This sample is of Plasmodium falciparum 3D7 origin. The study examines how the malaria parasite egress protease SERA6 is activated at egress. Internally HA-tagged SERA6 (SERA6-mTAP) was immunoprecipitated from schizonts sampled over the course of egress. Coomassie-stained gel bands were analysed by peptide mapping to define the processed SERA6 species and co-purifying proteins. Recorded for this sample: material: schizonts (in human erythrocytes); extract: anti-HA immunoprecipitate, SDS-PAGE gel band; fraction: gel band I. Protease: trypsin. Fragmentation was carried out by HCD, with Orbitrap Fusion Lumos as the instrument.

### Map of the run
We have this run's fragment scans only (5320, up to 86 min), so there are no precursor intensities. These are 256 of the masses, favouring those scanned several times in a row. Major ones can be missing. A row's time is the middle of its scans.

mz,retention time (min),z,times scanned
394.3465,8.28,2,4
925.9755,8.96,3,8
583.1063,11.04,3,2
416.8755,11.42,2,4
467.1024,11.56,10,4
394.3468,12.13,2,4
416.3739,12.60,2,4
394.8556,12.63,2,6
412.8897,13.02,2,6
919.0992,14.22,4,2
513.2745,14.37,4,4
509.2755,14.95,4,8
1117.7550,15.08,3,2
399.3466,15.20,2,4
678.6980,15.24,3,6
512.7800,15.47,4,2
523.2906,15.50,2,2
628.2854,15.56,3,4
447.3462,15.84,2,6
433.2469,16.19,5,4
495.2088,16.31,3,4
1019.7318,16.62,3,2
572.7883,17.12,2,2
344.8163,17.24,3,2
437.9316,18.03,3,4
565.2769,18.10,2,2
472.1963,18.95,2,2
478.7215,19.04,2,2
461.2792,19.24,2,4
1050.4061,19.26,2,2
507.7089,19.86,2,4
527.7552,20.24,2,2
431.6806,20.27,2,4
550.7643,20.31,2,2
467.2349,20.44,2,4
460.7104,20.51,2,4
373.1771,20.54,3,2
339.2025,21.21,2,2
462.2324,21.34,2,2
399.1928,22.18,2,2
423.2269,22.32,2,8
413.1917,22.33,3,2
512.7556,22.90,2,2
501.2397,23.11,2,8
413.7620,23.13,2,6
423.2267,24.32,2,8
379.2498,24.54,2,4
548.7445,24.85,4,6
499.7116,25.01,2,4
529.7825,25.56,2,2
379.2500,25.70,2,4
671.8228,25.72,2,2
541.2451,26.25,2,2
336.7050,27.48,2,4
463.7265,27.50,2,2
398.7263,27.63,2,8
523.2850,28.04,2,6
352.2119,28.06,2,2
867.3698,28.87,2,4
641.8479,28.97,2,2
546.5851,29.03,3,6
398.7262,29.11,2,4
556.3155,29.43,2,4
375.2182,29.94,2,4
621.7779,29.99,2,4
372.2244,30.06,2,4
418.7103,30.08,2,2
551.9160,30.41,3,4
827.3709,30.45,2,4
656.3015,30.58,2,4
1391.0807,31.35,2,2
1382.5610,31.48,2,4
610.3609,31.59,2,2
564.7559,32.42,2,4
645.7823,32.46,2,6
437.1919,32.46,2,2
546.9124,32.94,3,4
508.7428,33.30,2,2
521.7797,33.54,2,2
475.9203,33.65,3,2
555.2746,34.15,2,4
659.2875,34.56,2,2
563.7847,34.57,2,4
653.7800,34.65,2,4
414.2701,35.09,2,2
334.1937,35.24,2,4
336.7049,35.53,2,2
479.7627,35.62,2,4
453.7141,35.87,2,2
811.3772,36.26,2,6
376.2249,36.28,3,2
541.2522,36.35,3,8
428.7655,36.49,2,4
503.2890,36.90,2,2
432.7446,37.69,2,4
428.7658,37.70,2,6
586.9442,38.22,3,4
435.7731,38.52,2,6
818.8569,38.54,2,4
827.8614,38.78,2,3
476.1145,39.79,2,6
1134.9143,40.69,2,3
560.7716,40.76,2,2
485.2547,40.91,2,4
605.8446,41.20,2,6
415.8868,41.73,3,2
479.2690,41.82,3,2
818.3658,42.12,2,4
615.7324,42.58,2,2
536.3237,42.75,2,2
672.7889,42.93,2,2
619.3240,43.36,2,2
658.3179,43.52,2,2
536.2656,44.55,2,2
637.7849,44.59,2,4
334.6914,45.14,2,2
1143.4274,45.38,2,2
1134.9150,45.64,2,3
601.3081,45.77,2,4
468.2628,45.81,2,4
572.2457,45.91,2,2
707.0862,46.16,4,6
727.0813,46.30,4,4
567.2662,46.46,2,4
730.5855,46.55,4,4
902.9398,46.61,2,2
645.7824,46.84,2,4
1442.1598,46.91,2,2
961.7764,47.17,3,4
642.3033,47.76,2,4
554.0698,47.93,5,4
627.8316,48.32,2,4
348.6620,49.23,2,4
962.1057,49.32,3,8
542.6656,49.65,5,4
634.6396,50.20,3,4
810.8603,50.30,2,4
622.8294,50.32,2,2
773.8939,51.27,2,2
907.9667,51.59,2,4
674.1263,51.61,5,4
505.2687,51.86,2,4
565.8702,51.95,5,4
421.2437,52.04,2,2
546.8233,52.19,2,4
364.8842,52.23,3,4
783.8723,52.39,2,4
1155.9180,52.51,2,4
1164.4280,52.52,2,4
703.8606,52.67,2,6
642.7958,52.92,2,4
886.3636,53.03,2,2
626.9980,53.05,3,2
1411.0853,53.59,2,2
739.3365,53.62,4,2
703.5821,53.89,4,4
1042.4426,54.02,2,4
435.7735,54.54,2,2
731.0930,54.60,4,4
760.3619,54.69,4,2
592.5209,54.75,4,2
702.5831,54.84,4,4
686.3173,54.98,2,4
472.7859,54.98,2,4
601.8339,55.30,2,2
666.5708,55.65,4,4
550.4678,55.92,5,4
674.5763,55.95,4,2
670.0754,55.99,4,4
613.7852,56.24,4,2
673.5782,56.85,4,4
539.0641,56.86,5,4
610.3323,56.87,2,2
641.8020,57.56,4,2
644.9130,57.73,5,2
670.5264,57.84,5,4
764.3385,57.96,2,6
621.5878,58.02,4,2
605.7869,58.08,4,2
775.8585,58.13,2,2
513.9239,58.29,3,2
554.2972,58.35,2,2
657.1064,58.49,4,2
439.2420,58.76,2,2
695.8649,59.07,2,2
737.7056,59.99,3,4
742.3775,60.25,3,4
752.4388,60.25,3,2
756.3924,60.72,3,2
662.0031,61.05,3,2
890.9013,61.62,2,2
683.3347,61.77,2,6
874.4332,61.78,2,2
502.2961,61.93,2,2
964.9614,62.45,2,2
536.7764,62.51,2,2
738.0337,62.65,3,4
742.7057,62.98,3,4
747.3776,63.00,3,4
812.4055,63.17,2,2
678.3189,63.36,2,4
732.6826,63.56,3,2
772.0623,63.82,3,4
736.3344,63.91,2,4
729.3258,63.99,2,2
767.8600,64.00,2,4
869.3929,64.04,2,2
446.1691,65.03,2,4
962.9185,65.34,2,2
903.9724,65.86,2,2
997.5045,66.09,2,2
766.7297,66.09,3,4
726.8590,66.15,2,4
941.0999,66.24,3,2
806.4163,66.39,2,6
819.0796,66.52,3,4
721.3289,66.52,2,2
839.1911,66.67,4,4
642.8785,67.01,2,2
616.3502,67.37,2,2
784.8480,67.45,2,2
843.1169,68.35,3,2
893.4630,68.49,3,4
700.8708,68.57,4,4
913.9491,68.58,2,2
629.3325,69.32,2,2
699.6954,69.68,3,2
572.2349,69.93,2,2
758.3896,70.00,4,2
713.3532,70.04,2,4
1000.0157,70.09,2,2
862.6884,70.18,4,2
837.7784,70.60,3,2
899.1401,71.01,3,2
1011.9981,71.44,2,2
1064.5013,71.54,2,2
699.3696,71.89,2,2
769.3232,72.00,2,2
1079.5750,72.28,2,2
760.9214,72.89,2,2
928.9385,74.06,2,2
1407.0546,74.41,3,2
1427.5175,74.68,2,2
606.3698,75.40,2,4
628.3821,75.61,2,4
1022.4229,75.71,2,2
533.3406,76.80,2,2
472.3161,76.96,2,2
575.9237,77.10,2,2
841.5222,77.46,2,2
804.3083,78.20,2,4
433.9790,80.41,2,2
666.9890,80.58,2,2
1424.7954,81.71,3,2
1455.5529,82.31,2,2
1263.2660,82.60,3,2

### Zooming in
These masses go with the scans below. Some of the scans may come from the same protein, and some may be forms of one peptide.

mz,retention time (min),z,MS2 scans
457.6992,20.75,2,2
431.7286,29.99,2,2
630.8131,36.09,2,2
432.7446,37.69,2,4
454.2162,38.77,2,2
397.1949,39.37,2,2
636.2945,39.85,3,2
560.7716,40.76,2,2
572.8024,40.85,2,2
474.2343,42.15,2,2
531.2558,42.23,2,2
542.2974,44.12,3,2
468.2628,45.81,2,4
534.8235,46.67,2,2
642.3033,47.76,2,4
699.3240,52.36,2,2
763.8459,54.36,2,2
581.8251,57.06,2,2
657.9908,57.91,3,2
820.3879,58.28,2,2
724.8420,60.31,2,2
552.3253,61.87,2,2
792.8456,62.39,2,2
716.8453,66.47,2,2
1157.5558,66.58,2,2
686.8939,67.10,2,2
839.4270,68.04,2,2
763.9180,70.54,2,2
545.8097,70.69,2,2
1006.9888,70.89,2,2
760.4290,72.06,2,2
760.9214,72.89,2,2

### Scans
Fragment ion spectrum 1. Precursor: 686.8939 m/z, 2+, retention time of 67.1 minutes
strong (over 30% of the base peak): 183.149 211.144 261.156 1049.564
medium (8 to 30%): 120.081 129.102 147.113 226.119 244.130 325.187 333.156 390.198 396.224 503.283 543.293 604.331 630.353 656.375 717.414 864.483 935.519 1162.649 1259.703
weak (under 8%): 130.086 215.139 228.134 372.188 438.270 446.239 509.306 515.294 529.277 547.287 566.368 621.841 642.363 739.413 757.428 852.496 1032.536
Ions assigned: 147.113 y1; 261.156 y2; 390.198 y3; 503.283 y4; 604.331 y5; 717.414 y6; 864.483 y7; 935.519 y8; 1049.564 y9; 1162.649 y10; 1259.703 y11; 630.353 y11 2+; 211.144 b2; 438.270 b4; 509.306 b5; 656.375 b6; 129.102 y1-H2O; 130.086 y1-NH3; 244.130 y2-NH3; 372.188 y3-H2O; 1032.536 y9-NH3; 621.841 y11-NH3 2+; 852.496 b8-H2O; 183.149 a2; 215.139 int. IT; 228.134 int. IN; 325.187 int. PIN; 333.156 int. NAF; 396.224 int. PINA; 446.239 int. INAF; 543.293 int. PINAF; 120.081 immonium F
Leading candidate: IPINAFITLENK - confident
Protein: Merozoite surface protein MSA180 (PF3D7_1014100, Q8IJQ4)

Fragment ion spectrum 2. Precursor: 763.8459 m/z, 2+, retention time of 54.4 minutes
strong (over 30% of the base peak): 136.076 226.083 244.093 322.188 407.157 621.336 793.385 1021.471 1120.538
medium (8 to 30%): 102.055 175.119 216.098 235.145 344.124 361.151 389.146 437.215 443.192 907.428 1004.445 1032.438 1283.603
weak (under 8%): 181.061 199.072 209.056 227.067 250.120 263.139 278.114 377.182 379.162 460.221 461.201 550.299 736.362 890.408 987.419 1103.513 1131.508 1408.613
Ions assigned: 175.119 y1; 322.188 y2; 437.215 y3; 550.299 y4; 621.336 y5; 736.362 y6; 793.385 y7; 907.428 y8; 1021.471 y9; 1120.538 y10; 1283.603 y11; 244.093 b2; 407.157 b3; 890.408 y8-NH3; 1004.445 y9-NH3; 1103.513 y10-NH3; 226.083 b2-H2O; 227.067 b2-NH3; 389.146 b3-H2O; 102.055 a1; 216.098 a2; 379.162 a3; 235.145 int. YV-CO; 250.120 int. NY-CO; 263.139 int. YV; 278.114 int. NY; 377.182 int. NYV; 136.076 immonium Y
Leading candidate: ENYVNNGDALDFR - confident
Protein: Merozoite surface protein MSA180 (PF3D7_1014100, Q8IJQ4)

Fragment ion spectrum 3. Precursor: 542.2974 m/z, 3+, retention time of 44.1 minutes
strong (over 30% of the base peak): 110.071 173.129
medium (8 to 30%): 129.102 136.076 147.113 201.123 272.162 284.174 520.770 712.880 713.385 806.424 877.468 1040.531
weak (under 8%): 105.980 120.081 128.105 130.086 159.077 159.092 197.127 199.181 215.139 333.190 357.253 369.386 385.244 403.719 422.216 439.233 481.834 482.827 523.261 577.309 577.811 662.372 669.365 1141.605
Ions assigned: 147.113 y1; 284.174 y2; 669.365 y6; 806.424 y7; 403.719 y7 2+; 877.468 y8; 439.233 y8 2+; 1040.531 y9; 520.770 y9 2+; 577.309 y10 2+; 662.372 y12 2+; 712.880 y13 2+; 201.123 b2; 129.102 y1-H2O; 130.086 y1-NH3; 173.129 a2; 159.077 int. TG; 197.127 int. LT-H2O; 215.139 int. LT; 272.162 int. LTG; 385.244 int. LTGL; 422.216 int. ANVH; 110.071 immonium H; 136.076 immonium Y; 577.811 y10 2+ 13C; 713.385 y13 2+ 13C
Leading candidate: SLTGLIYAHTANVHK - confident
Protein: Rhoptry-associated protein 2 (PF3D7_0501600, Q8I484)

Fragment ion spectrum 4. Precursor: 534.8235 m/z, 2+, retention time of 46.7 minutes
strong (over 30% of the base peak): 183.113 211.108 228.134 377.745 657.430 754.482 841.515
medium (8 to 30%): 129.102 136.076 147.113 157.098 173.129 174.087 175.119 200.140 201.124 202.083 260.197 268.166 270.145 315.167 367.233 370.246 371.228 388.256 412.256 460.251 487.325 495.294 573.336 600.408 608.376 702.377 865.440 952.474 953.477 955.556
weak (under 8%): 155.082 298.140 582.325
Ions assigned: 147.113 y1; 260.197 y2; 388.256 y3; 487.325 y4; 600.408 y5; 657.430 y6; 754.482 y7; 377.745 y7 2+; 841.515 y8; 955.556 y9; 228.134 b2; 315.167 b3; 582.325 b6; 129.102 y1-H2O; 370.246 y3-H2O; 371.228 y3-NH3; 412.256 y8-H2O 2+; 211.108 b2-NH3; 298.140 b3-NH3; 200.140 a2; 155.082 int. PG; 174.087 int. NS-CO; 202.083 int. NS; 268.166 int. PGL; 367.233 int. PGLV; 495.294 int. PGLVQ; 608.376 int. PGLVQL
Leading candidate: LNSPGLVQLK - confident
Protein: GTPase-activating protein, putative (PF3D7_1114200, Q8IIL9)

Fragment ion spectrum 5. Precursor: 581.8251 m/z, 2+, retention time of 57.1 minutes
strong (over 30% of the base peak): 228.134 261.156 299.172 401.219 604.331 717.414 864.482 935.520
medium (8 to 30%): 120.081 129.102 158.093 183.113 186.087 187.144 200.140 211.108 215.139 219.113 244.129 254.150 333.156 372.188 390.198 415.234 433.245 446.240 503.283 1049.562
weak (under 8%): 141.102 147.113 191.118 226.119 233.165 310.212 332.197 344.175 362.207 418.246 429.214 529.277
Against scan 1, the neutral mass is about 210.14 Da lighter. Shared peaks include scan 1's y2, y3, y4, y5, y6, y7, y8 and y9. Moved by the same mass: scan 1's b4 to 228.134 (b2 here), b5 to 299.172 (b3 here), b6 to 446.240 (b4 here).
Ions assigned: 147.113 y1; 261.156 y2; 390.198 y3; 503.283 y4; 604.331 y5; 717.414 y6; 864.482 y7; 935.520 y8; 1049.562 y9; 228.134 b2; 299.172 b3; 446.240 b4; 129.102 y1-H2O; 244.129 y2-NH3; 372.188 y3-H2O; 211.108 b2-NH3; 429.214 b4-NH3; 200.140 a2; 418.246 a4; 158.093 int. NA-CO; 186.087 int. NA; 187.144 int. IT-CO; 191.118 int. AF-CO; 215.139 int. IT; 219.113 int. AF; 332.197 int. AFI; 333.156 int. NAF; 362.207 int. FIT; 433.245 int. AFIT; 120.081 immonium F
Leading candidate: INAFITLENK - confident
Protein: Merozoite surface protein MSA180 (PF3D7_1014100, Q8IJQ4)

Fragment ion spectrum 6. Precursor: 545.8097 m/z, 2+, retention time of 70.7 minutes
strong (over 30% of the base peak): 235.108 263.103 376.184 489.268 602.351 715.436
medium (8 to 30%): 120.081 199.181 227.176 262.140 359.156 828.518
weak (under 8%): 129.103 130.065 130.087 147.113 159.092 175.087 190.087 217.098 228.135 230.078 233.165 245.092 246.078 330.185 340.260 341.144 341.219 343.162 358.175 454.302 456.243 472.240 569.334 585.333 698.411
Ions assigned: 147.113 y1; 262.140 y2; 828.518 y7; 263.103 b2; 376.184 b3; 489.268 b4; 602.351 b5; 715.436 b6; 129.103 y1-H2O; 130.087 y1-NH3; 359.156 y3-NH3; 472.240 y4-NH3; 585.333 y5-NH3; 698.411 y6-NH3; 245.092 b2-H2O; 358.175 b3-H2O; 235.108 a2; 199.181 int. IL-CO; 227.176 int. IL; 228.135 int. LN; 230.078 int. ND; 340.260 int. ILI; 341.219 int. ILN; 343.162 int. LND; 454.302 int. LILN; 456.243 int. ILND; 120.081 immonium F
Leading candidate: DFILILNDK - confident
Protein: Rhoptry-associated protein 2 (PF3D7_0501600, Q8I484)

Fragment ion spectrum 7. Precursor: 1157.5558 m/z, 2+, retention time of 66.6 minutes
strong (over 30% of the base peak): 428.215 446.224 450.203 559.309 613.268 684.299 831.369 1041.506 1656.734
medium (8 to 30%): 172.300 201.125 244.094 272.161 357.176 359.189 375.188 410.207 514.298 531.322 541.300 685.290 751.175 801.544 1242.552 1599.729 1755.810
Ions assigned: 450.203 y3; 613.268 y4; 684.299 y5; 831.369 y6; 1041.506 y8; 1599.729 y13; 1656.734 y14; 1755.810 y15; 375.188 b4; 446.224 b5; 559.309 b6; 272.161 y2-H2O; 244.094 b3-H2O; 357.176 b4-H2O; 428.215 b5-H2O; 541.300 b6-H2O; 201.125 int. SL
Leading candidate: SSSLALVGTNNNDPIFAYC[Carbamidomethyl]E[Methyl]K - fairly confident
Protein: Rhoptry-associated protein 2 (PF3D7_0501600, Q8I484)

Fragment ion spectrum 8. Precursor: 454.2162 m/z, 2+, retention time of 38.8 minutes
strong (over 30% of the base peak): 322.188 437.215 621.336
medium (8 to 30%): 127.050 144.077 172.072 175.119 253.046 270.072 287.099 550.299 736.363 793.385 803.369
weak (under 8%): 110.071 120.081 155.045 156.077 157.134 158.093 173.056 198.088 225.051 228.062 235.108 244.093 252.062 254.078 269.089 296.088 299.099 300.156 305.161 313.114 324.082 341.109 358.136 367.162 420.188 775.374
Against scan 2, the neutral mass is about 619.26 Da lighter. The peaks in common include scan 2's y1, y2, y3, y4, y5, y6 and y7.
Ions assigned: 175.119 y1; 322.188 y2; 437.215 y3; 550.299 y4; 621.336 y5; 736.363 y6; 793.385 y7; 172.072 b2; 287.099 b3; 358.136 b4; 158.093 y1-NH3; 305.161 y2-NH3; 420.188 y3-NH3; 775.374 y7-H2O; 155.045 b2-NH3; 269.089 b3-H2O; 270.072 b3-NH3; 341.109 b4-NH3; 144.077 a2; 173.056 int. GD; 244.093 int. GDA; 300.156 int. DAL; 120.081 immonium F
Leading candidate: NGDALDFR - confident
Protein: Merozoite surface protein MSA180 (PF3D7_1014100, Q8IJQ4)

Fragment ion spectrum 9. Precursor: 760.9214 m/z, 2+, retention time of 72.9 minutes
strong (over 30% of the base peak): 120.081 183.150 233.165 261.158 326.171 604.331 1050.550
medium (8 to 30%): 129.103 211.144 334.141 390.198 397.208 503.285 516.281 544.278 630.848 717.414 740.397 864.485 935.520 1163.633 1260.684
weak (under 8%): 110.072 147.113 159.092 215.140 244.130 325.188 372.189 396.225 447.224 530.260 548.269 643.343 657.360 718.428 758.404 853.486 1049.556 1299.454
Compared with scan 1, the neutral mass is about 148.05 Da heavier. Recurring here: scan 1's y1, y3, y4, y5, y6, y7 and y8. Shifted by that mass: scan 1's b5 to 657.360 (b6 here).
Ions assigned: 147.113 y1; 390.198 y3; 503.285 y4; 604.331 y5; 717.414 y6; 864.485 y7; 935.520 y8; 1050.550 y9; 1163.633 y10; 630.848 y11 2+; 261.158 b2; 657.360 b6; 1260.684 b11; 129.103 y1-H2O; 244.130 y2-NH3; 372.189 y3-H2O; 233.165 a2; 183.150 int. IP-CO; 211.144 int. IP; 215.140 int. IT; 326.171 int. PIN[Deamidated]; 334.141 int. N[Deamidated]AF; 397.208 int. PIN[Deamidated]A; 447.224 int. IN[Deamidated]AF; 544.278 int. PIN[Deamidated]AF; 120.081 immonium F
Leading candidate: FIPIN[Deamidated]AFITLENK - confident
Protein: Merozoite surface protein MSA180 (PF3D7_1014100, Q8IJQ4)

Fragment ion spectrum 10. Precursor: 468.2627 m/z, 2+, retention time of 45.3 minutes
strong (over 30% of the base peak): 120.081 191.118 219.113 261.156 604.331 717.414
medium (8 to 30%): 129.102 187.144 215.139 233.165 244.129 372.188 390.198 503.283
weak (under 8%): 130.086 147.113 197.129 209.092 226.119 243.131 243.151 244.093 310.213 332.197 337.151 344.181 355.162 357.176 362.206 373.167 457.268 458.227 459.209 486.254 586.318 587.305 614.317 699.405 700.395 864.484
Against scan 5, the neutral mass is about 227.12 Da lighter. Recurring here: scan 5's y1, y2, y3, y4, y5, y6 and y7. Moved by the same mass: scan 5's b4 to 219.113 (b2 here).
Ions assigned: 147.113 y1; 261.156 y2; 390.198 y3; 503.283 y4; 604.331 y5; 717.414 y6; 864.484 y7; 219.113 b2; 332.197 b3; 129.102 y1-H2O; 130.086 y1-NH3; 244.129 y2-NH3; 372.188 y3-H2O; 486.254 y4-NH3; 586.318 y5-H2O; 587.305 y5-NH3; 699.405 y6-H2O; 700.395 y6-NH3; 191.118 a2; 187.144 int. IT-CO; 197.129 int. IT-H2O; 215.139 int. IT; 244.093 int. EN; 344.181 int. TLE; 357.176 int. LEN; 362.206 int. FIT; 457.268 int. ITLE; 458.227 int. TLEN; 120.081 immonium F
Leading candidate: AFITLENK - confident
Protein: Merozoite surface protein MSA180 (PF3D7_1014100, Q8IJQ4)

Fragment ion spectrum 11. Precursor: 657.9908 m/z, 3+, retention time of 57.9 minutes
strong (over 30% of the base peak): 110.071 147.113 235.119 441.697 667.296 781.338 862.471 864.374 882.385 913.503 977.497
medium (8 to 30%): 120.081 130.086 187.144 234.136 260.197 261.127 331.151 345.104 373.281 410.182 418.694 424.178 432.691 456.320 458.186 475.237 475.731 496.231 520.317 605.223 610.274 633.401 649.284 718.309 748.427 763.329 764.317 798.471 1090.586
Ions assigned: 147.113 y1; 260.197 y2; 373.281 y3; 187.144 y3 2+; 520.317 y4; 633.401 y5; 748.427 y6; 862.471 y7; 977.497 y8; 1090.586 y9; 235.119 b2; 496.231 b4; 610.274 b5; 667.296 b6; 781.338 b7; 882.385 b8; 441.697 b8 2+; 130.086 y1-NH3; 456.320 y4-CH4SO; 798.471 y7-CH4SO; 913.503 y8-CH4SO; 331.151 b3-H2O; 649.284 b6-H2O; 763.329 b7-H2O; 764.317 b7-NH3; 864.374 b8-H2O; 432.691 b8-H2O 2+; 261.127 int. IM[Oxidation]; 345.104 int. DND; 458.186 int. LDND; 110.071 immonium H; 120.081 immonium F
Leading candidate: HPNFNGNTLDNDIM[Oxidation]LIK - confident
Protein: Trypsin (P00761, Sus scrofa), a common contaminant

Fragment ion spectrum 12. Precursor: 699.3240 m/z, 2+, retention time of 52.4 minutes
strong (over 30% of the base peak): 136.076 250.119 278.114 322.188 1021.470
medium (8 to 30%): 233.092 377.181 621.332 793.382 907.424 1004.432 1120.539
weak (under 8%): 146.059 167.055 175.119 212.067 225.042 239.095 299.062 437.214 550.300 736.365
Compared with scan 2, this peptide measures about 129.04 Da lighter. The peaks in common include that scan's y3, y4, y5, y6, y7, y8, y9 and y10. Moved by the same mass: that scan's b3 to 278.114 (b2 here).
Ions assigned: 175.119 y1; 322.188 y2; 437.214 y3; 550.300 y4; 621.332 y5; 736.365 y6; 793.382 y7; 907.424 y8; 1021.470 y9; 1120.539 y10; 278.114 b2; 377.181 b3; 1004.432 y9-NH3; 250.119 a2; 136.076 immonium Y
Leading candidate: NYVNNGDALDFR - confident
Protein: Merozoite surface protein MSA180 (PF3D7_1014100, Q8IJQ4)

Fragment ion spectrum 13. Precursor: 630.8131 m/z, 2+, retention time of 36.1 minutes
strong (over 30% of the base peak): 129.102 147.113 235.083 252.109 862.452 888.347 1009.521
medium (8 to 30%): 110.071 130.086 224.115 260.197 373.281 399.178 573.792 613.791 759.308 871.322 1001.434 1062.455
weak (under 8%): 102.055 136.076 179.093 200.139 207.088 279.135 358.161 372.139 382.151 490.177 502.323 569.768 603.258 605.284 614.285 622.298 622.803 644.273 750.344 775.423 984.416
Ions assigned: 147.113 y1; 260.197 y2; 373.281 y3; 502.323 y4; 775.423 y7; 862.452 y8; 1009.521 y9; 573.792 y10 2+; 252.109 b2; 399.178 b3; 644.273 b6; 759.308 b7; 888.347 b8; 1001.434 b9; 129.102 y1-H2O; 130.086 y1-NH3; 235.083 b2-NH3; 382.151 b3-NH3; 871.322 b8-NH3; 224.115 a2; 622.298 prec-NH3 2+; 358.161 int. DEL; 102.055 immonium E; 110.071 immonium H; 622.803 prec-NH3 2+ 13C
Leading candidate: NHFSSADELIK - confident
Protein: Rhoptry-associated protein 2 (PF3D7_0501600, Q8I484)

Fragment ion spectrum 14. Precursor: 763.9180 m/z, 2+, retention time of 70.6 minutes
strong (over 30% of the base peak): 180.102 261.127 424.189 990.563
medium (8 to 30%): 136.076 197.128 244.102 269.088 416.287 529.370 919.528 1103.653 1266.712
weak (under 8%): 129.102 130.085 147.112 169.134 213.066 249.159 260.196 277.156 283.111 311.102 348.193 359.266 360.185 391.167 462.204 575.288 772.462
Ions assigned: 147.112 y1; 260.196 y2; 359.266 y3; 416.287 y4; 529.370 y5; 772.462 y7; 919.528 y8; 990.563 y9; 1103.653 y10; 1266.712 y11; 261.127 b2; 424.189 b3; 129.102 y1-H2O; 130.085 y1-NH3; 197.128 b2-CH4SO; 249.159 int. YI-CO; 277.156 int. YI; 348.193 int. YIA; 136.076 immonium Y
Leading candidate: LM[Oxidation]YIAFNEIGVLK - confident
Protein: GTPase-activating protein, putative (PF3D7_1114200, Q8IIL9)

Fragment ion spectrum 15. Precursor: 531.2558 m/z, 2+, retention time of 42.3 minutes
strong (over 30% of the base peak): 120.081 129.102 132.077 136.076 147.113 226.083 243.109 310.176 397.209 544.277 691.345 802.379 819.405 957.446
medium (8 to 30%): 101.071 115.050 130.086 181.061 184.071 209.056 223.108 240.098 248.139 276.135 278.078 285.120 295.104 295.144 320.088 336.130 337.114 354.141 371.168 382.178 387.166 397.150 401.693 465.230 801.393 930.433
Ions assigned: 147.113 y1; 310.176 y2; 397.209 y3; 544.277 y4; 691.345 y5; 819.405 y6; 243.109 b2; 371.168 b3; 129.102 y1-H2O; 130.086 y1-NH3; 801.393 y6-H2O; 802.379 y6-NH3; 401.693 y6-NH3 2+; 930.433 y7-NH3; 465.230 y7-H2O 2+; 226.083 b2-NH3; 354.141 b3-NH3; 248.139 int. QF-CO; 276.135 int. QF; 295.144 int. FF; 382.178 int. FFS; 101.071 immonium Q; 120.081 immonium F; 136.076 immonium Y
Leading candidate: NQQFFSYK - confident
Protein: Merozoite surface protein MSA180 (PF3D7_1014100, Q8IJQ4)

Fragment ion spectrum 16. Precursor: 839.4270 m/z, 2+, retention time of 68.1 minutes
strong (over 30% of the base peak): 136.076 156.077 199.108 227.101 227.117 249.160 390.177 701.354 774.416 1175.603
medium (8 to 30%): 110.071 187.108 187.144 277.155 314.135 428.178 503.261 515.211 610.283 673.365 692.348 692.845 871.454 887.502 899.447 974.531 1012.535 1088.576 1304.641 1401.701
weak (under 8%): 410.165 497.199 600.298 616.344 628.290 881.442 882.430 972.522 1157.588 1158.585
Ions assigned: 156.077 y1; 227.117 y2; 390.177 y3; 503.261 y4; 616.344 y5; 673.365 y6; 774.416 y7; 887.502 y8; 974.531 y9; 1088.576 y10; 1304.641 y12; 1401.701 y13; 701.354 y13 2+; 277.155 b2; 1175.603 b11; 692.348 y13-H2O 2+; 692.845 y13-NH3 2+; 1157.588 b11-H2O; 249.160 a2; 199.108 int. PE-CO; 227.101 int. PE; 314.135 int. PES; 428.178 int. PESN; 515.211 int. PESNS; 628.290 int. PESNSL; 110.071 immonium H; 136.076 immonium Y; 1158.585 b11-H2O 13C
Leading candidate: LYPESNSLTGLIYAH - confident
Protein: Rhoptry-associated protein 2 (PF3D7_0501600, Q8I484)

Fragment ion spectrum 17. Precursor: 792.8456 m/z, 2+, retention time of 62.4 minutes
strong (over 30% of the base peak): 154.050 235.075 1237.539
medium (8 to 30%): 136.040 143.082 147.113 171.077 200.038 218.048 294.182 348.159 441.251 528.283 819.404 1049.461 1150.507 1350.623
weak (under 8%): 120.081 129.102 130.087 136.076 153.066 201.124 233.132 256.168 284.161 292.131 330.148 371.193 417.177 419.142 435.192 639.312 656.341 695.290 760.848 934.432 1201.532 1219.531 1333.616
Ions assigned: 147.113 y1; 294.182 y2; 441.251 y3; 528.283 y4; 656.341 y5; 819.404 y6; 934.432 y7; 1049.461 y8; 1150.507 y9; 1237.539 y10; 1350.623 y11; 235.075 b2; 348.159 b3; 435.192 b4; 129.102 y1-H2O; 130.087 y1-NH3; 639.312 y5-NH3; 1219.531 y10-H2O; 171.077 b2-CH4SO; 284.161 b3-CH4SO; 330.148 b3-H2O; 371.193 b4-CH4SO; 417.177 b4-H2O; 760.848 prec-CH4SO 2+; 201.124 int. LS; 292.131 int. YQ; 419.142 int. STDD; 120.081 immonium F; 136.076 immonium Y
Leading candidate: SM[Oxidation]LSTDDYQSFFK - confident
Protein: Rhoptry-associated protein 2 (PF3D7_0501600, Q8I484)

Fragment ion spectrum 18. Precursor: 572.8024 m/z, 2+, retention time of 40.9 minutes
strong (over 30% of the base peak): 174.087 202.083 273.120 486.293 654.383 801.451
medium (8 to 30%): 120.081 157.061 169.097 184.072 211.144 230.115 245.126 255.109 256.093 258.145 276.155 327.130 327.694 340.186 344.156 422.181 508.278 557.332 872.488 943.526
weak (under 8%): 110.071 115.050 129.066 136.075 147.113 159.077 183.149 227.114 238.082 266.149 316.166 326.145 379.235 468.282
Ions assigned: 147.113 y1; 276.155 y2; 486.293 y4; 557.332 y5; 654.383 y6; 327.694 y6 2+; 801.451 y7; 872.488 y8; 943.526 y9; 202.083 b2; 273.120 b3; 344.156 b4; 258.145 y2-H2O; 468.282 y4-H2O; 184.072 b2-H2O; 255.109 b3-H2O; 256.093 b3-NH3; 326.145 b4-H2O; 327.130 b4-NH3; 174.087 a2; 245.126 a3; 159.077 int. SA; 169.097 int. PA; 183.149 int. PI-CO; 211.144 int. PI; 230.115 int. SAA; 266.149 int. PAP; 316.166 int. AFP; 340.186 int. PIE; 379.235 int. PAPI; 508.278 int. PAPIE; 120.081 immonium F
Leading candidate: NSAAFPAPIEK - confident

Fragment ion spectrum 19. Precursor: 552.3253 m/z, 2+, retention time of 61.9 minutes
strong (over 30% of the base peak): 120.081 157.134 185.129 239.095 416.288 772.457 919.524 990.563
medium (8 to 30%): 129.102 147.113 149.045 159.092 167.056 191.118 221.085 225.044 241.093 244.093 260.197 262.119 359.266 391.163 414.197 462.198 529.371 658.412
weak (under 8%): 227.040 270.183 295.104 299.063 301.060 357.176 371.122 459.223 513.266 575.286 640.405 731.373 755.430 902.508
Compared with scan 14, the neutral mass is about 423.19 Da lighter. Recurring here: scan 14's y1, y2, y3, y4, y5, y7, y8 and y9.
Ions assigned: 147.113 y1; 260.197 y2; 359.266 y3; 416.288 y4; 529.371 y5; 658.412 y6; 772.457 y7; 919.524 y8; 990.563 y9; 185.129 b2; 575.286 b5; 129.102 y1-H2O; 640.405 y6-H2O; 755.430 y7-NH3; 902.508 y8-NH3; 157.134 a2; 244.093 int. NE; 262.119 int. FN; 270.183 int. IGV; 357.176 int. NEI; 391.163 int. FNE; 414.197 int. NEIG; 462.198 int. AFNE; 120.081 immonium F
Leading candidate: IAFNEIGVLK - confident
Protein: GTPase-activating protein, putative (PF3D7_1114200, Q8IIL9)

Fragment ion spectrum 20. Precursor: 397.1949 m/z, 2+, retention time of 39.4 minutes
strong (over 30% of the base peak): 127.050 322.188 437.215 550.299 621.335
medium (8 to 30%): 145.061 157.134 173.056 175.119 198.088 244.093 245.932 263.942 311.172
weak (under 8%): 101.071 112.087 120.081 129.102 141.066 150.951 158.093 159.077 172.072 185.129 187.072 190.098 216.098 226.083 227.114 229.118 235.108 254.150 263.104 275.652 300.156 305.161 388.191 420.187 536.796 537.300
Relative to scan 8, this peptide measures about 114.04 Da lighter. Shared peaks include that scan's y1, y2, y3, y4 and y5. Shifted by that mass: scan 8's b3 to 173.056 (b2 here), b4 to 244.093 (b3 here).
Ions assigned: 175.119 y1; 322.188 y2; 437.215 y3; 550.299 y4; 275.652 y4 2+; 621.335 y5; 311.172 y5 2+; 173.056 b2; 244.093 b3; 158.093 y1-NH3; 305.161 y2-NH3; 420.187 y3-NH3; 226.083 b3-H2O; 145.061 a2; 216.098 a3; 388.191 prec-H2O 2+; 157.134 int. AL-CO; 159.077 int. DA-CO; 185.129 int. AL; 187.072 int. DA; 229.118 int. LD; 235.108 int. DF-CO; 263.104 int. DF; 300.156 int. DAL; 112.087 immonium R-NH3; 120.081 immonium F
Leading candidate: GDALDFR - confident
Protein: Merozoite surface protein MSA180 (PF3D7_1014100, Q8IJQ4)

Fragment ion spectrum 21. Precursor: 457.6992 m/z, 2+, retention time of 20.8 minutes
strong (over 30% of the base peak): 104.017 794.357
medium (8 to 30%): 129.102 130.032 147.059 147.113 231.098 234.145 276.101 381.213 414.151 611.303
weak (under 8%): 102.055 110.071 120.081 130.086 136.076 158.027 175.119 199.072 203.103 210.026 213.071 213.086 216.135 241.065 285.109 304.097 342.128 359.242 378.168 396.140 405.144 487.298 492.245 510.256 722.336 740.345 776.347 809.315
Ions assigned: 147.113 y1; 234.145 y2; 381.213 y3; 510.256 y4; 611.303 y5; 740.345 y6; 304.097 b2; 405.144 b3; 129.102 y1-H2O; 130.086 y1-NH3; 216.135 y2-H2O; 492.245 y4-H2O; 722.336 y6-H2O; 147.059 a1; 276.101 a2; 378.168 int. TEF; 102.055 immonium E; 120.081 immonium F
Leading candidate: C[Propionamide]ETEFSK - fairly confident
Protein: Rhoptry-associated protein 2 (PF3D7_0501600, Q8I484)

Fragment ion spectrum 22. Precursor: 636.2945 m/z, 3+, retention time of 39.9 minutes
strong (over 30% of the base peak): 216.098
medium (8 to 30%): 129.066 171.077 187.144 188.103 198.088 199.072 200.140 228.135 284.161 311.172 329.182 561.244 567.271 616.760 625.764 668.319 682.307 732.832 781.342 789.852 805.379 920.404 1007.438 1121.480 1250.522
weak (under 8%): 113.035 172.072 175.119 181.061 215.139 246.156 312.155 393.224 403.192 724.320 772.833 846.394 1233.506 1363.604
Ions assigned: 175.119 y1; 246.156 y2; 393.224 y3; 567.271 y4; 668.319 y5; 805.379 y6; 403.192 y6 2+; 920.404 y7; 1007.438 y8; 1121.480 y9; 561.244 y9 2+; 1250.522 y10; 625.764 y10 2+; 1363.604 y11; 682.307 y11 2+; 732.832 y12 2+; 789.852 y13 2+; 846.394 y14 2+; 216.098 b2; 329.182 b3; 1233.506 y10-NH3; 616.760 y10-H2O 2+; 724.320 y12-NH3 2+; 781.342 y13-NH3 2+; 198.088 b2-H2O; 199.072 b2-NH3; 311.172 b3-H2O; 312.155 b3-NH3; 188.103 a2; 187.144 int. TL-CO; 200.140 int. NI-CO; 215.139 int. TL; 228.135 int. NI
Leading candidate: TNINTLENSDHTC[Propionamide]FAR - fairly confident
Protein: Rhoptry-associated protein 2 (PF3D7_0501600, Q8I484)

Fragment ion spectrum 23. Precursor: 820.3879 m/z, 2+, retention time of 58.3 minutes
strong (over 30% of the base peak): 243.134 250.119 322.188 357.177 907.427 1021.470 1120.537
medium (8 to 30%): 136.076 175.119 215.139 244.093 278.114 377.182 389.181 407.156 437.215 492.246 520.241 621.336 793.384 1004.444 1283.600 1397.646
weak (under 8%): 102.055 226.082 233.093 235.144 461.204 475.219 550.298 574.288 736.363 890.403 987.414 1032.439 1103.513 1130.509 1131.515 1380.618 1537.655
Relative to scan 2, the neutral mass is about 113.08 Da heavier. Recurring here: scan 2's y4, y5, y6, y7, y8, y9, y10 and y11. Shifted by that mass: that scan's b2 to 357.177 (b3 here), b3 to 520.241 (b4 here).
Ions assigned: 175.119 y1; 322.188 y2; 437.215 y3; 550.298 y4; 621.336 y5; 736.363 y6; 793.384 y7; 907.427 y8; 1021.470 y9; 1120.537 y10; 1283.600 y11; 1397.646 y12; 243.134 b2; 357.177 b3; 520.241 b4; 890.403 y8-NH3; 1004.444 y9-NH3; 1103.513 y10-NH3; 1380.618 y12-NH3; 215.139 a2; 492.246 a4; 226.082 int. EN-H2O; 244.093 int. EN; 250.119 int. NY-CO; 278.114 int. NY; 377.182 int. NYV; 407.156 int. ENY; 102.055 immonium E; 136.076 immonium Y
Leading candidate: LENYVNNGDALDFR - confident
Protein: Merozoite surface protein MSA180 (PF3D7_1014100, Q8IJQ4)

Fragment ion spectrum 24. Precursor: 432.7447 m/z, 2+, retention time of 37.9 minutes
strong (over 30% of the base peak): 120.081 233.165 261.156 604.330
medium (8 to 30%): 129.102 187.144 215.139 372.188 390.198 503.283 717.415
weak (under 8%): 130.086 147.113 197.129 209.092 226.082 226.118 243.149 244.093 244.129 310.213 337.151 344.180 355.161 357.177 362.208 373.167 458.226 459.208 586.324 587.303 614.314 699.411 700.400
Compared with scan 10, this peptide measures about 71.04 Da lighter. The peaks in common include scan 10's y1, y3, y4 and y6. Shifted by that mass: that scan's b3 to 261.156 (b2 here).
Ions assigned: 147.113 y1; 390.198 y3; 503.283 y4; 717.415 y6; 261.156 b2; 362.208 b3; 604.330 b5; 129.102 y1-H2O; 130.086 y1-NH3; 244.129 y2-NH3; 372.188 y3-H2O; 587.303 y5-NH3; 243.149 b2-H2O; 586.324 b5-H2O; 233.165 a2; 187.144 int. IT-CO; 197.129 int. IT-H2O; 215.139 int. IT; 226.082 int. EN-H2O; 244.093 int. EN; 344.180 int. TLE; 357.177 int. LEN; 458.226 int. TLEN; 120.081 immonium F
Leading candidate: FITLENK - confident
Protein: Merozoite surface protein MSA180 (PF3D7_1014100, Q8IJQ4)

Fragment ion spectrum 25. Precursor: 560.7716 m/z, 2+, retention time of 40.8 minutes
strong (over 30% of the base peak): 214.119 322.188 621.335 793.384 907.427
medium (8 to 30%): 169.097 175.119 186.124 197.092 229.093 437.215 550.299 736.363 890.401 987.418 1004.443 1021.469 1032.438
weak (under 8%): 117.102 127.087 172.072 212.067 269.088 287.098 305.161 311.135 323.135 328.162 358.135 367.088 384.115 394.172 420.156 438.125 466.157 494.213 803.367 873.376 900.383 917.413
Compared with scan 8, the neutral mass is about 213.11 Da heavier. Shared peaks include scan 8's y1, y2, y3, y4, y5, y6 and y7.
Ions assigned: 175.119 y1; 322.188 y2; 437.215 y3; 550.299 y4; 621.335 y5; 736.363 y6; 793.384 y7; 907.427 y8; 1021.469 y9; 214.119 b2; 328.162 b3; 305.161 y2-NH3; 890.401 y8-NH3; 1004.443 y9-NH3; 197.092 b2-NH3; 311.135 b3-NH3; 186.124 a2; 172.072 int. NG; 229.093 int. NN; 287.098 int. NGD; 358.135 int. NGDA
Leading candidate: VNNGDALDFR - confident
Protein: Merozoite surface protein MSA180 (PF3D7_1014100, Q8IJQ4)

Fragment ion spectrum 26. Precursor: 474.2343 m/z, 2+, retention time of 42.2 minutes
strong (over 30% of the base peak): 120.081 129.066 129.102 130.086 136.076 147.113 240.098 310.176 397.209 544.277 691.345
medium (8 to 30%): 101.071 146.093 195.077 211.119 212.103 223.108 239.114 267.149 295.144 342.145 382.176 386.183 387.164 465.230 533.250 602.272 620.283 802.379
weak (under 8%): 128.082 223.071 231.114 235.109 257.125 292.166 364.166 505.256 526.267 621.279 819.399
Against scan 15, the neutral mass is about 114.04 Da lighter. Shared peaks include that scan's y1, y2, y3, y4, y5 and y6. Moved by the same mass: scan 15's b3 to 257.125 (b2 here).
Ions assigned: 147.113 y1; 310.176 y2; 397.209 y3; 544.277 y4; 691.345 y5; 819.399 y6; 257.125 b2; 129.102 y1-H2O; 130.086 y1-NH3; 292.166 y2-H2O; 526.267 y4-H2O; 802.379 y6-NH3; 239.114 b2-H2O; 240.098 b2-NH3; 386.183 b3-H2O; 387.164 b3-NH3; 533.250 b4-H2O; 620.283 b5-H2O; 101.071 a1; 465.230 prec-H2O 2+; 235.109 int. FS; 267.149 int. FF-CO; 295.144 int. FF; 364.166 int. FFS-H2O; 382.176 int. FFS; 120.081 immonium F; 136.076 immonium Y
Leading candidate: QQFFSYK - confident
Protein: Merozoite surface protein MSA180 (PF3D7_1014100, Q8IJQ4)

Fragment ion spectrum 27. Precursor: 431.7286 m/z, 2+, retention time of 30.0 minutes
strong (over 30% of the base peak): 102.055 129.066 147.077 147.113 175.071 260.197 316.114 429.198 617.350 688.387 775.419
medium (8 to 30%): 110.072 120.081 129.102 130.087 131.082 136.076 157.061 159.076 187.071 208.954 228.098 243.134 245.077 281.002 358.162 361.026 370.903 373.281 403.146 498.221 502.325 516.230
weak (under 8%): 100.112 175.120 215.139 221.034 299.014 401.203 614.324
Relative to scan 13, this peptide measures about 398.17 Da lighter. Recurring here: that scan's y1, y2, y3, y4 and y7.
Ions assigned: 147.113 y1; 260.197 y2; 373.281 y3; 502.325 y4; 617.350 y5; 688.387 y6; 775.419 y7; 175.071 b2; 129.102 y1-H2O; 130.087 y1-NH3; 157.061 b2-H2O; 228.098 b3-H2O; 147.077 a2; 131.082 int. SA-CO; 159.076 int. SA; 187.071 int. AD; 215.139 int. EL-CO; 243.134 int. EL; 245.077 int. DE; 316.114 int. ADE; 358.162 int. DEL; 403.146 int. SADE; 429.198 int. ADEL; 102.055 immonium E
Leading candidate: SSADELIK - confident
Protein: Rhoptry-associated protein 2 (PF3D7_0501600, Q8I484)

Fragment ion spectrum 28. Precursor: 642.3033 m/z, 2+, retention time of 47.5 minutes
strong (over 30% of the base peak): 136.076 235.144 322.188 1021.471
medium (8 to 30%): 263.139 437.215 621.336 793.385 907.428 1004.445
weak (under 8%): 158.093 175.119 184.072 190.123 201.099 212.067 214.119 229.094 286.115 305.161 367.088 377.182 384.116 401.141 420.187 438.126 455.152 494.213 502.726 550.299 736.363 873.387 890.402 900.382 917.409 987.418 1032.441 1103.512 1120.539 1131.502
Relative to scan 12, the neutral mass is about 114.04 Da lighter. Recurring here: scan 12's y3, y4, y5, y6, y7, y8, y9 and y10. Moved by the same mass: scan 12's b3 to 263.139 (b2 here).
Ions assigned: 175.119 y1; 322.188 y2; 437.215 y3; 550.299 y4; 621.336 y5; 736.363 y6; 793.385 y7; 907.428 y8; 1021.471 y9; 1120.539 y10; 263.139 b2; 377.182 b3; 158.093 y1-NH3; 305.161 y2-NH3; 420.187 y3-NH3; 890.402 y8-NH3; 1004.445 y9-NH3; 502.726 y9-NH3 2+; 1103.512 y10-NH3; 235.144 a2; 201.099 int. NN-CO; 214.119 int. VN; 229.094 int. NN; 286.115 int. NNG; 401.141 int. NNGD; 136.076 immonium Y
Leading candidate: YVNNGDALDFR - confident
Protein: Merozoite surface protein MSA180 (PF3D7_1014100, Q8IJQ4)

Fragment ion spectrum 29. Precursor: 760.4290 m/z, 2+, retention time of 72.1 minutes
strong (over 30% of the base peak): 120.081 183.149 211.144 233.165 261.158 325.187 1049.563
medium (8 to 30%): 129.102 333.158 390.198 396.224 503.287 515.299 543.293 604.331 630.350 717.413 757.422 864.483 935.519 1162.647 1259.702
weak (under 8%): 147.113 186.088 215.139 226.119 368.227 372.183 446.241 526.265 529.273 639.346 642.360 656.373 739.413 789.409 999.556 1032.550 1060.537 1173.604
Compared with scan 9, this peptide measures about 0.98 Da lighter. The peaks in common include that scan's b2, y1, y3, y4, y5, y6, y7 and y8. Moved by the same mass, divided by the ion's charge: scan 9's b6 to 656.373, b11 to 1259.702, y9 to 1049.563, y10 to 1162.647, y11 2+ to 630.350.
Ions assigned: 147.113 y1; 390.198 y3; 503.287 y4; 604.331 y5; 717.413 y6; 864.483 y7; 935.519 y8; 1049.563 y9; 1162.647 y10; 630.350 y11 2+; 261.158 b2; 656.373 b6; 1259.702 b11; 129.102 y1-H2O; 372.183 y3-H2O; 639.346 b6-NH3; 233.165 a2; 183.149 int. IP-CO; 186.088 int. NA; 211.144 int. IP; 215.139 int. IT; 325.187 int. PIN; 333.158 int. NAF; 396.224 int. PINA; 446.241 int. INAF; 543.293 int. PINAF; 120.081 immonium F
Leading candidate: FIPINAFITLENK - confident
Protein: Merozoite surface protein MSA180 (PF3D7_1014100, Q8IJQ4)

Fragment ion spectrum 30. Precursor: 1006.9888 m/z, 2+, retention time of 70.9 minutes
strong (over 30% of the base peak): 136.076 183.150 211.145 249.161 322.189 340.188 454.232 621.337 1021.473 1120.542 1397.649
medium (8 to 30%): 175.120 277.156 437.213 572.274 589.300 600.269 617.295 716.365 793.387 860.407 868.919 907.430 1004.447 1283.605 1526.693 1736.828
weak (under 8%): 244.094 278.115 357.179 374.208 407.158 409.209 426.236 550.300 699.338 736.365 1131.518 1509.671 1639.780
Compared with scan 23, this peptide measures about 373.20 Da heavier. The peaks in common include that scan's y5, y6, y7, y8, y9, y10, y11 and y12.
Ions assigned: 175.120 y1; 322.189 y2; 437.213 y3; 550.300 y4; 621.337 y5; 736.365 y6; 793.387 y7; 907.430 y8; 1021.473 y9; 1120.542 y10; 1283.605 y11; 1397.649 y12; 1526.693 y13; 1639.780 y14; 1736.828 y15; 868.919 y15 2+; 277.156 b2; 374.208 b3; 1004.447 y9-NH3; 1509.671 y13-NH3; 860.407 y15-NH3 2+; 249.161 a2; 183.150 int. IP-CO; 211.145 int. IP; 244.094 int. EN; 278.115 int. NY; 340.188 int. PLE; 357.179 int. LEN; 407.158 int. ENY; 454.232 int. PLEN; 617.295 int. PLENY; 716.365 int. PLENYV; 136.076 immonium Y
Leading candidate: YIPLENYVNNGDALDFR - confident
Protein: Merozoite surface protein MSA180 (PF3D7_1014100, Q8IJQ4)

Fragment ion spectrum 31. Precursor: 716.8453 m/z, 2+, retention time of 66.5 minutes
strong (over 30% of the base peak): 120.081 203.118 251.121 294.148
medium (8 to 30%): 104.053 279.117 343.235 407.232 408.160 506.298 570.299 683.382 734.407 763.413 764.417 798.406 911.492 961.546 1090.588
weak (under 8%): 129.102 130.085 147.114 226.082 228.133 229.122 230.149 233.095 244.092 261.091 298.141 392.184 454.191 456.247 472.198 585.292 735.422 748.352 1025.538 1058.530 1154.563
Ions assigned: 147.114 y1; 294.148 y2; 407.232 y3; 570.299 y4; 683.382 y5; 798.406 y6; 911.492 y7; 456.247 y7 2+; 1025.538 y8; 1154.563 y9; 279.117 b2; 408.160 b3; 129.102 y1-H2O; 130.085 y1-NH3; 230.149 y2-CH4SO; 343.235 y3-CH4SO; 506.298 y4-CH4SO; 734.407 y6-CH4SO; 251.121 a2; 226.082 int. EN-H2O; 228.133 int. NL; 233.095 int. ME-CO; 244.092 int. EN; 261.091 int. ME; 392.184 int. DLY; 104.053 immonium M; 120.081 immonium F
Leading candidate: FMENLDLYIM[Oxidation]K - confident
Protein: Rhoptry-associated protein 2 (PF3D7_0501600, Q8I484)

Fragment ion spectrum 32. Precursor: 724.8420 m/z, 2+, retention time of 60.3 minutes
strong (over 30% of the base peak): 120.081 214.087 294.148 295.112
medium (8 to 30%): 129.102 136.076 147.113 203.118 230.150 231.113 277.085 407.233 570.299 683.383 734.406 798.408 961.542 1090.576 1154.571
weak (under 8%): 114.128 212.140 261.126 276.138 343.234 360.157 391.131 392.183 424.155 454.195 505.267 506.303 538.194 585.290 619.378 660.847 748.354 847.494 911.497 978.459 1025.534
Compared with scan 31, the neutral mass is about 15.99 Da heavier. Shared peaks include that scan's y2, y3, y4, y5, y6, y7, y8 and y9. Moved by the same mass: that scan's b2 to 295.112, b3 to 424.155.
Ions assigned: 147.113 y1; 294.148 y2; 407.233 y3; 570.299 y4; 683.383 y5; 798.408 y6; 911.497 y7; 1025.534 y8; 1154.571 y9; 295.112 b2; 424.155 b3; 538.194 b4; 129.102 y1-H2O; 230.150 y2-CH4SO; 276.138 y2-H2O; 343.234 y3-CH4SO; 734.406 y6-CH4SO; 847.494 y7-CH4SO; 961.542 y8-CH4SO; 1090.576 y9-CH4SO; 231.113 b2-CH4SO; 360.157 b3-CH4SO; 978.459 b8-CH4SO; 261.126 int. IM[Oxidation]; 277.085 int. M[Oxidation]E; 391.131 int. M[Oxidation]EN; 392.183 int. DLY; 505.267 int. LDLY; 120.081 immonium F; 136.076 immonium Y
Leading candidate: FM[Oxidation]ENLDLYIM[Oxidation]K - confident
Protein: Rhoptry-associated protein 2 (PF3D7_0501600, Q8I484)

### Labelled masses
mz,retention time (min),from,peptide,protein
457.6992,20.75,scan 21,C[Propionamide]ETEFSK,Rhoptry-associated protein 2 (Q8I484)
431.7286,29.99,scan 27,SSADELIK,Rhoptry-associated protein 2 (Q8I484)
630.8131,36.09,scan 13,NHFSSADELIK,Rhoptry-associated protein 2 (Q8I484)
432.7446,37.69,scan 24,FITLENK,Merozoite surface protein MSA180 (Q8IJQ4)
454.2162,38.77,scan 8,NGDALDFR,Merozoite surface protein MSA180 (Q8IJQ4)
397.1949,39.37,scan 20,GDALDFR,Merozoite surface protein MSA180 (Q8IJQ4)
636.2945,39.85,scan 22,TNINTLENSDHTC[Propionamide]FAR,Rhoptry-associated protein 2 (Q8I484)
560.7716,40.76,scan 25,VNNGDALDFR,Merozoite surface protein MSA180 (Q8IJQ4)
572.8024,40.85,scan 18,NSAAFPAPIEK,-
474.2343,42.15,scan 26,QQFFSYK,Merozoite surface protein MSA180 (Q8IJQ4)
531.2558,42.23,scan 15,NQQFFSYK,Merozoite surface protein MSA180 (Q8IJQ4)
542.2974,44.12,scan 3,SLTGLIYAHTANVHK,Rhoptry-associated protein 2 (Q8I484)
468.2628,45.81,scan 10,AFITLENK,Merozoite surface protein MSA180 (Q8IJQ4)
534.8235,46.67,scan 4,LNSPGLVQLK,"GTPase-activating protein, putative (Q8IIL9)"
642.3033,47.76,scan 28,YVNNGDALDFR,Merozoite surface protein MSA180 (Q8IJQ4)
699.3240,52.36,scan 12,NYVNNGDALDFR,Merozoite surface protein MSA180 (Q8IJQ4)
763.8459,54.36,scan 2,ENYVNNGDALDFR,Merozoite surface protein MSA180 (Q8IJQ4)
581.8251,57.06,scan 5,INAFITLENK,Merozoite surface protein MSA180 (Q8IJQ4)
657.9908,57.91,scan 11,HPNFNGNTLDNDIM[Oxidation]LIK,"Trypsin (P00761) of Sus scrofa, a contaminant"
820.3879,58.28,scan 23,LENYVNNGDALDFR,Merozoite surface protein MSA180 (Q8IJQ4)
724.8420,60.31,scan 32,FM[Oxidation]ENLDLYIM[Oxidation]K,Rhoptry-associated protein 2 (Q8I484)
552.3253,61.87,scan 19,IAFNEIGVLK,"GTPase-activating protein, putative (Q8IIL9)"
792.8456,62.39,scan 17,SM[Oxidation]LSTDDYQSFFK,Rhoptry-associated protein 2 (Q8I484)
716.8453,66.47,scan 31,FMENLDLYIM[Oxidation]K,Rhoptry-associated protein 2 (Q8I484)
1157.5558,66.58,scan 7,SSSLALVGTNNNDPIFAYC[Carbamidomethyl]E[Methyl]K,Rhoptry-associated protein 2 (Q8I484)
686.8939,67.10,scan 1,IPINAFITLENK,Merozoite surface protein MSA180 (Q8IJQ4)
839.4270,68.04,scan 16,LYPESNSLTGLIYAH,Rhoptry-associated protein 2 (Q8I484)
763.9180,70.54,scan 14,LM[Oxidation]YIAFNEIGVLK,"GTPase-activating protein, putative (Q8IIL9)"
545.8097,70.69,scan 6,DFILILNDK,Rhoptry-associated protein 2 (Q8I484)
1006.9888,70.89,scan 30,YIPLENYVNNGDALDFR,Merozoite surface protein MSA180 (Q8IJQ4)
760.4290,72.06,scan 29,FIPINAFITLENK,Merozoite surface protein MSA180 (Q8IJQ4)
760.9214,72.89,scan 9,FIPIN[Deamidated]AFITLENK,Merozoite surface protein MSA180 (Q8IJQ4)

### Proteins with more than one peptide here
- Scans 1, 2, 5, 8, 9, 10, 12, 15, 20, 23, 24, 25, 26, 28, 29 and 30: 15 peptides of Merozoite surface protein MSA180 (PF3D7_1014100, Q8IJQ4). These scans cover residues 1407-1414, 1417-1429 and 1437-1453 of its 1455 residues.
- Scans 3, 6, 7, 13, 16, 17, 21, 22, 27, 31 and 32: 10 peptides of Rhoptry-associated protein 2 (PF3D7_0501600, Q8I484). These scans cover residues 24-51, 61-71, 76-91, 107-119, 132-140, 142-152 and 259-279 of its 398 residues.
- Scans 4, 14 and 19: 3 peptides of GTPase-activating protein, putative (PF3D7_1114200, Q8IIL9). These scans cover residues 161-170 and 341-353 of its 373 residues.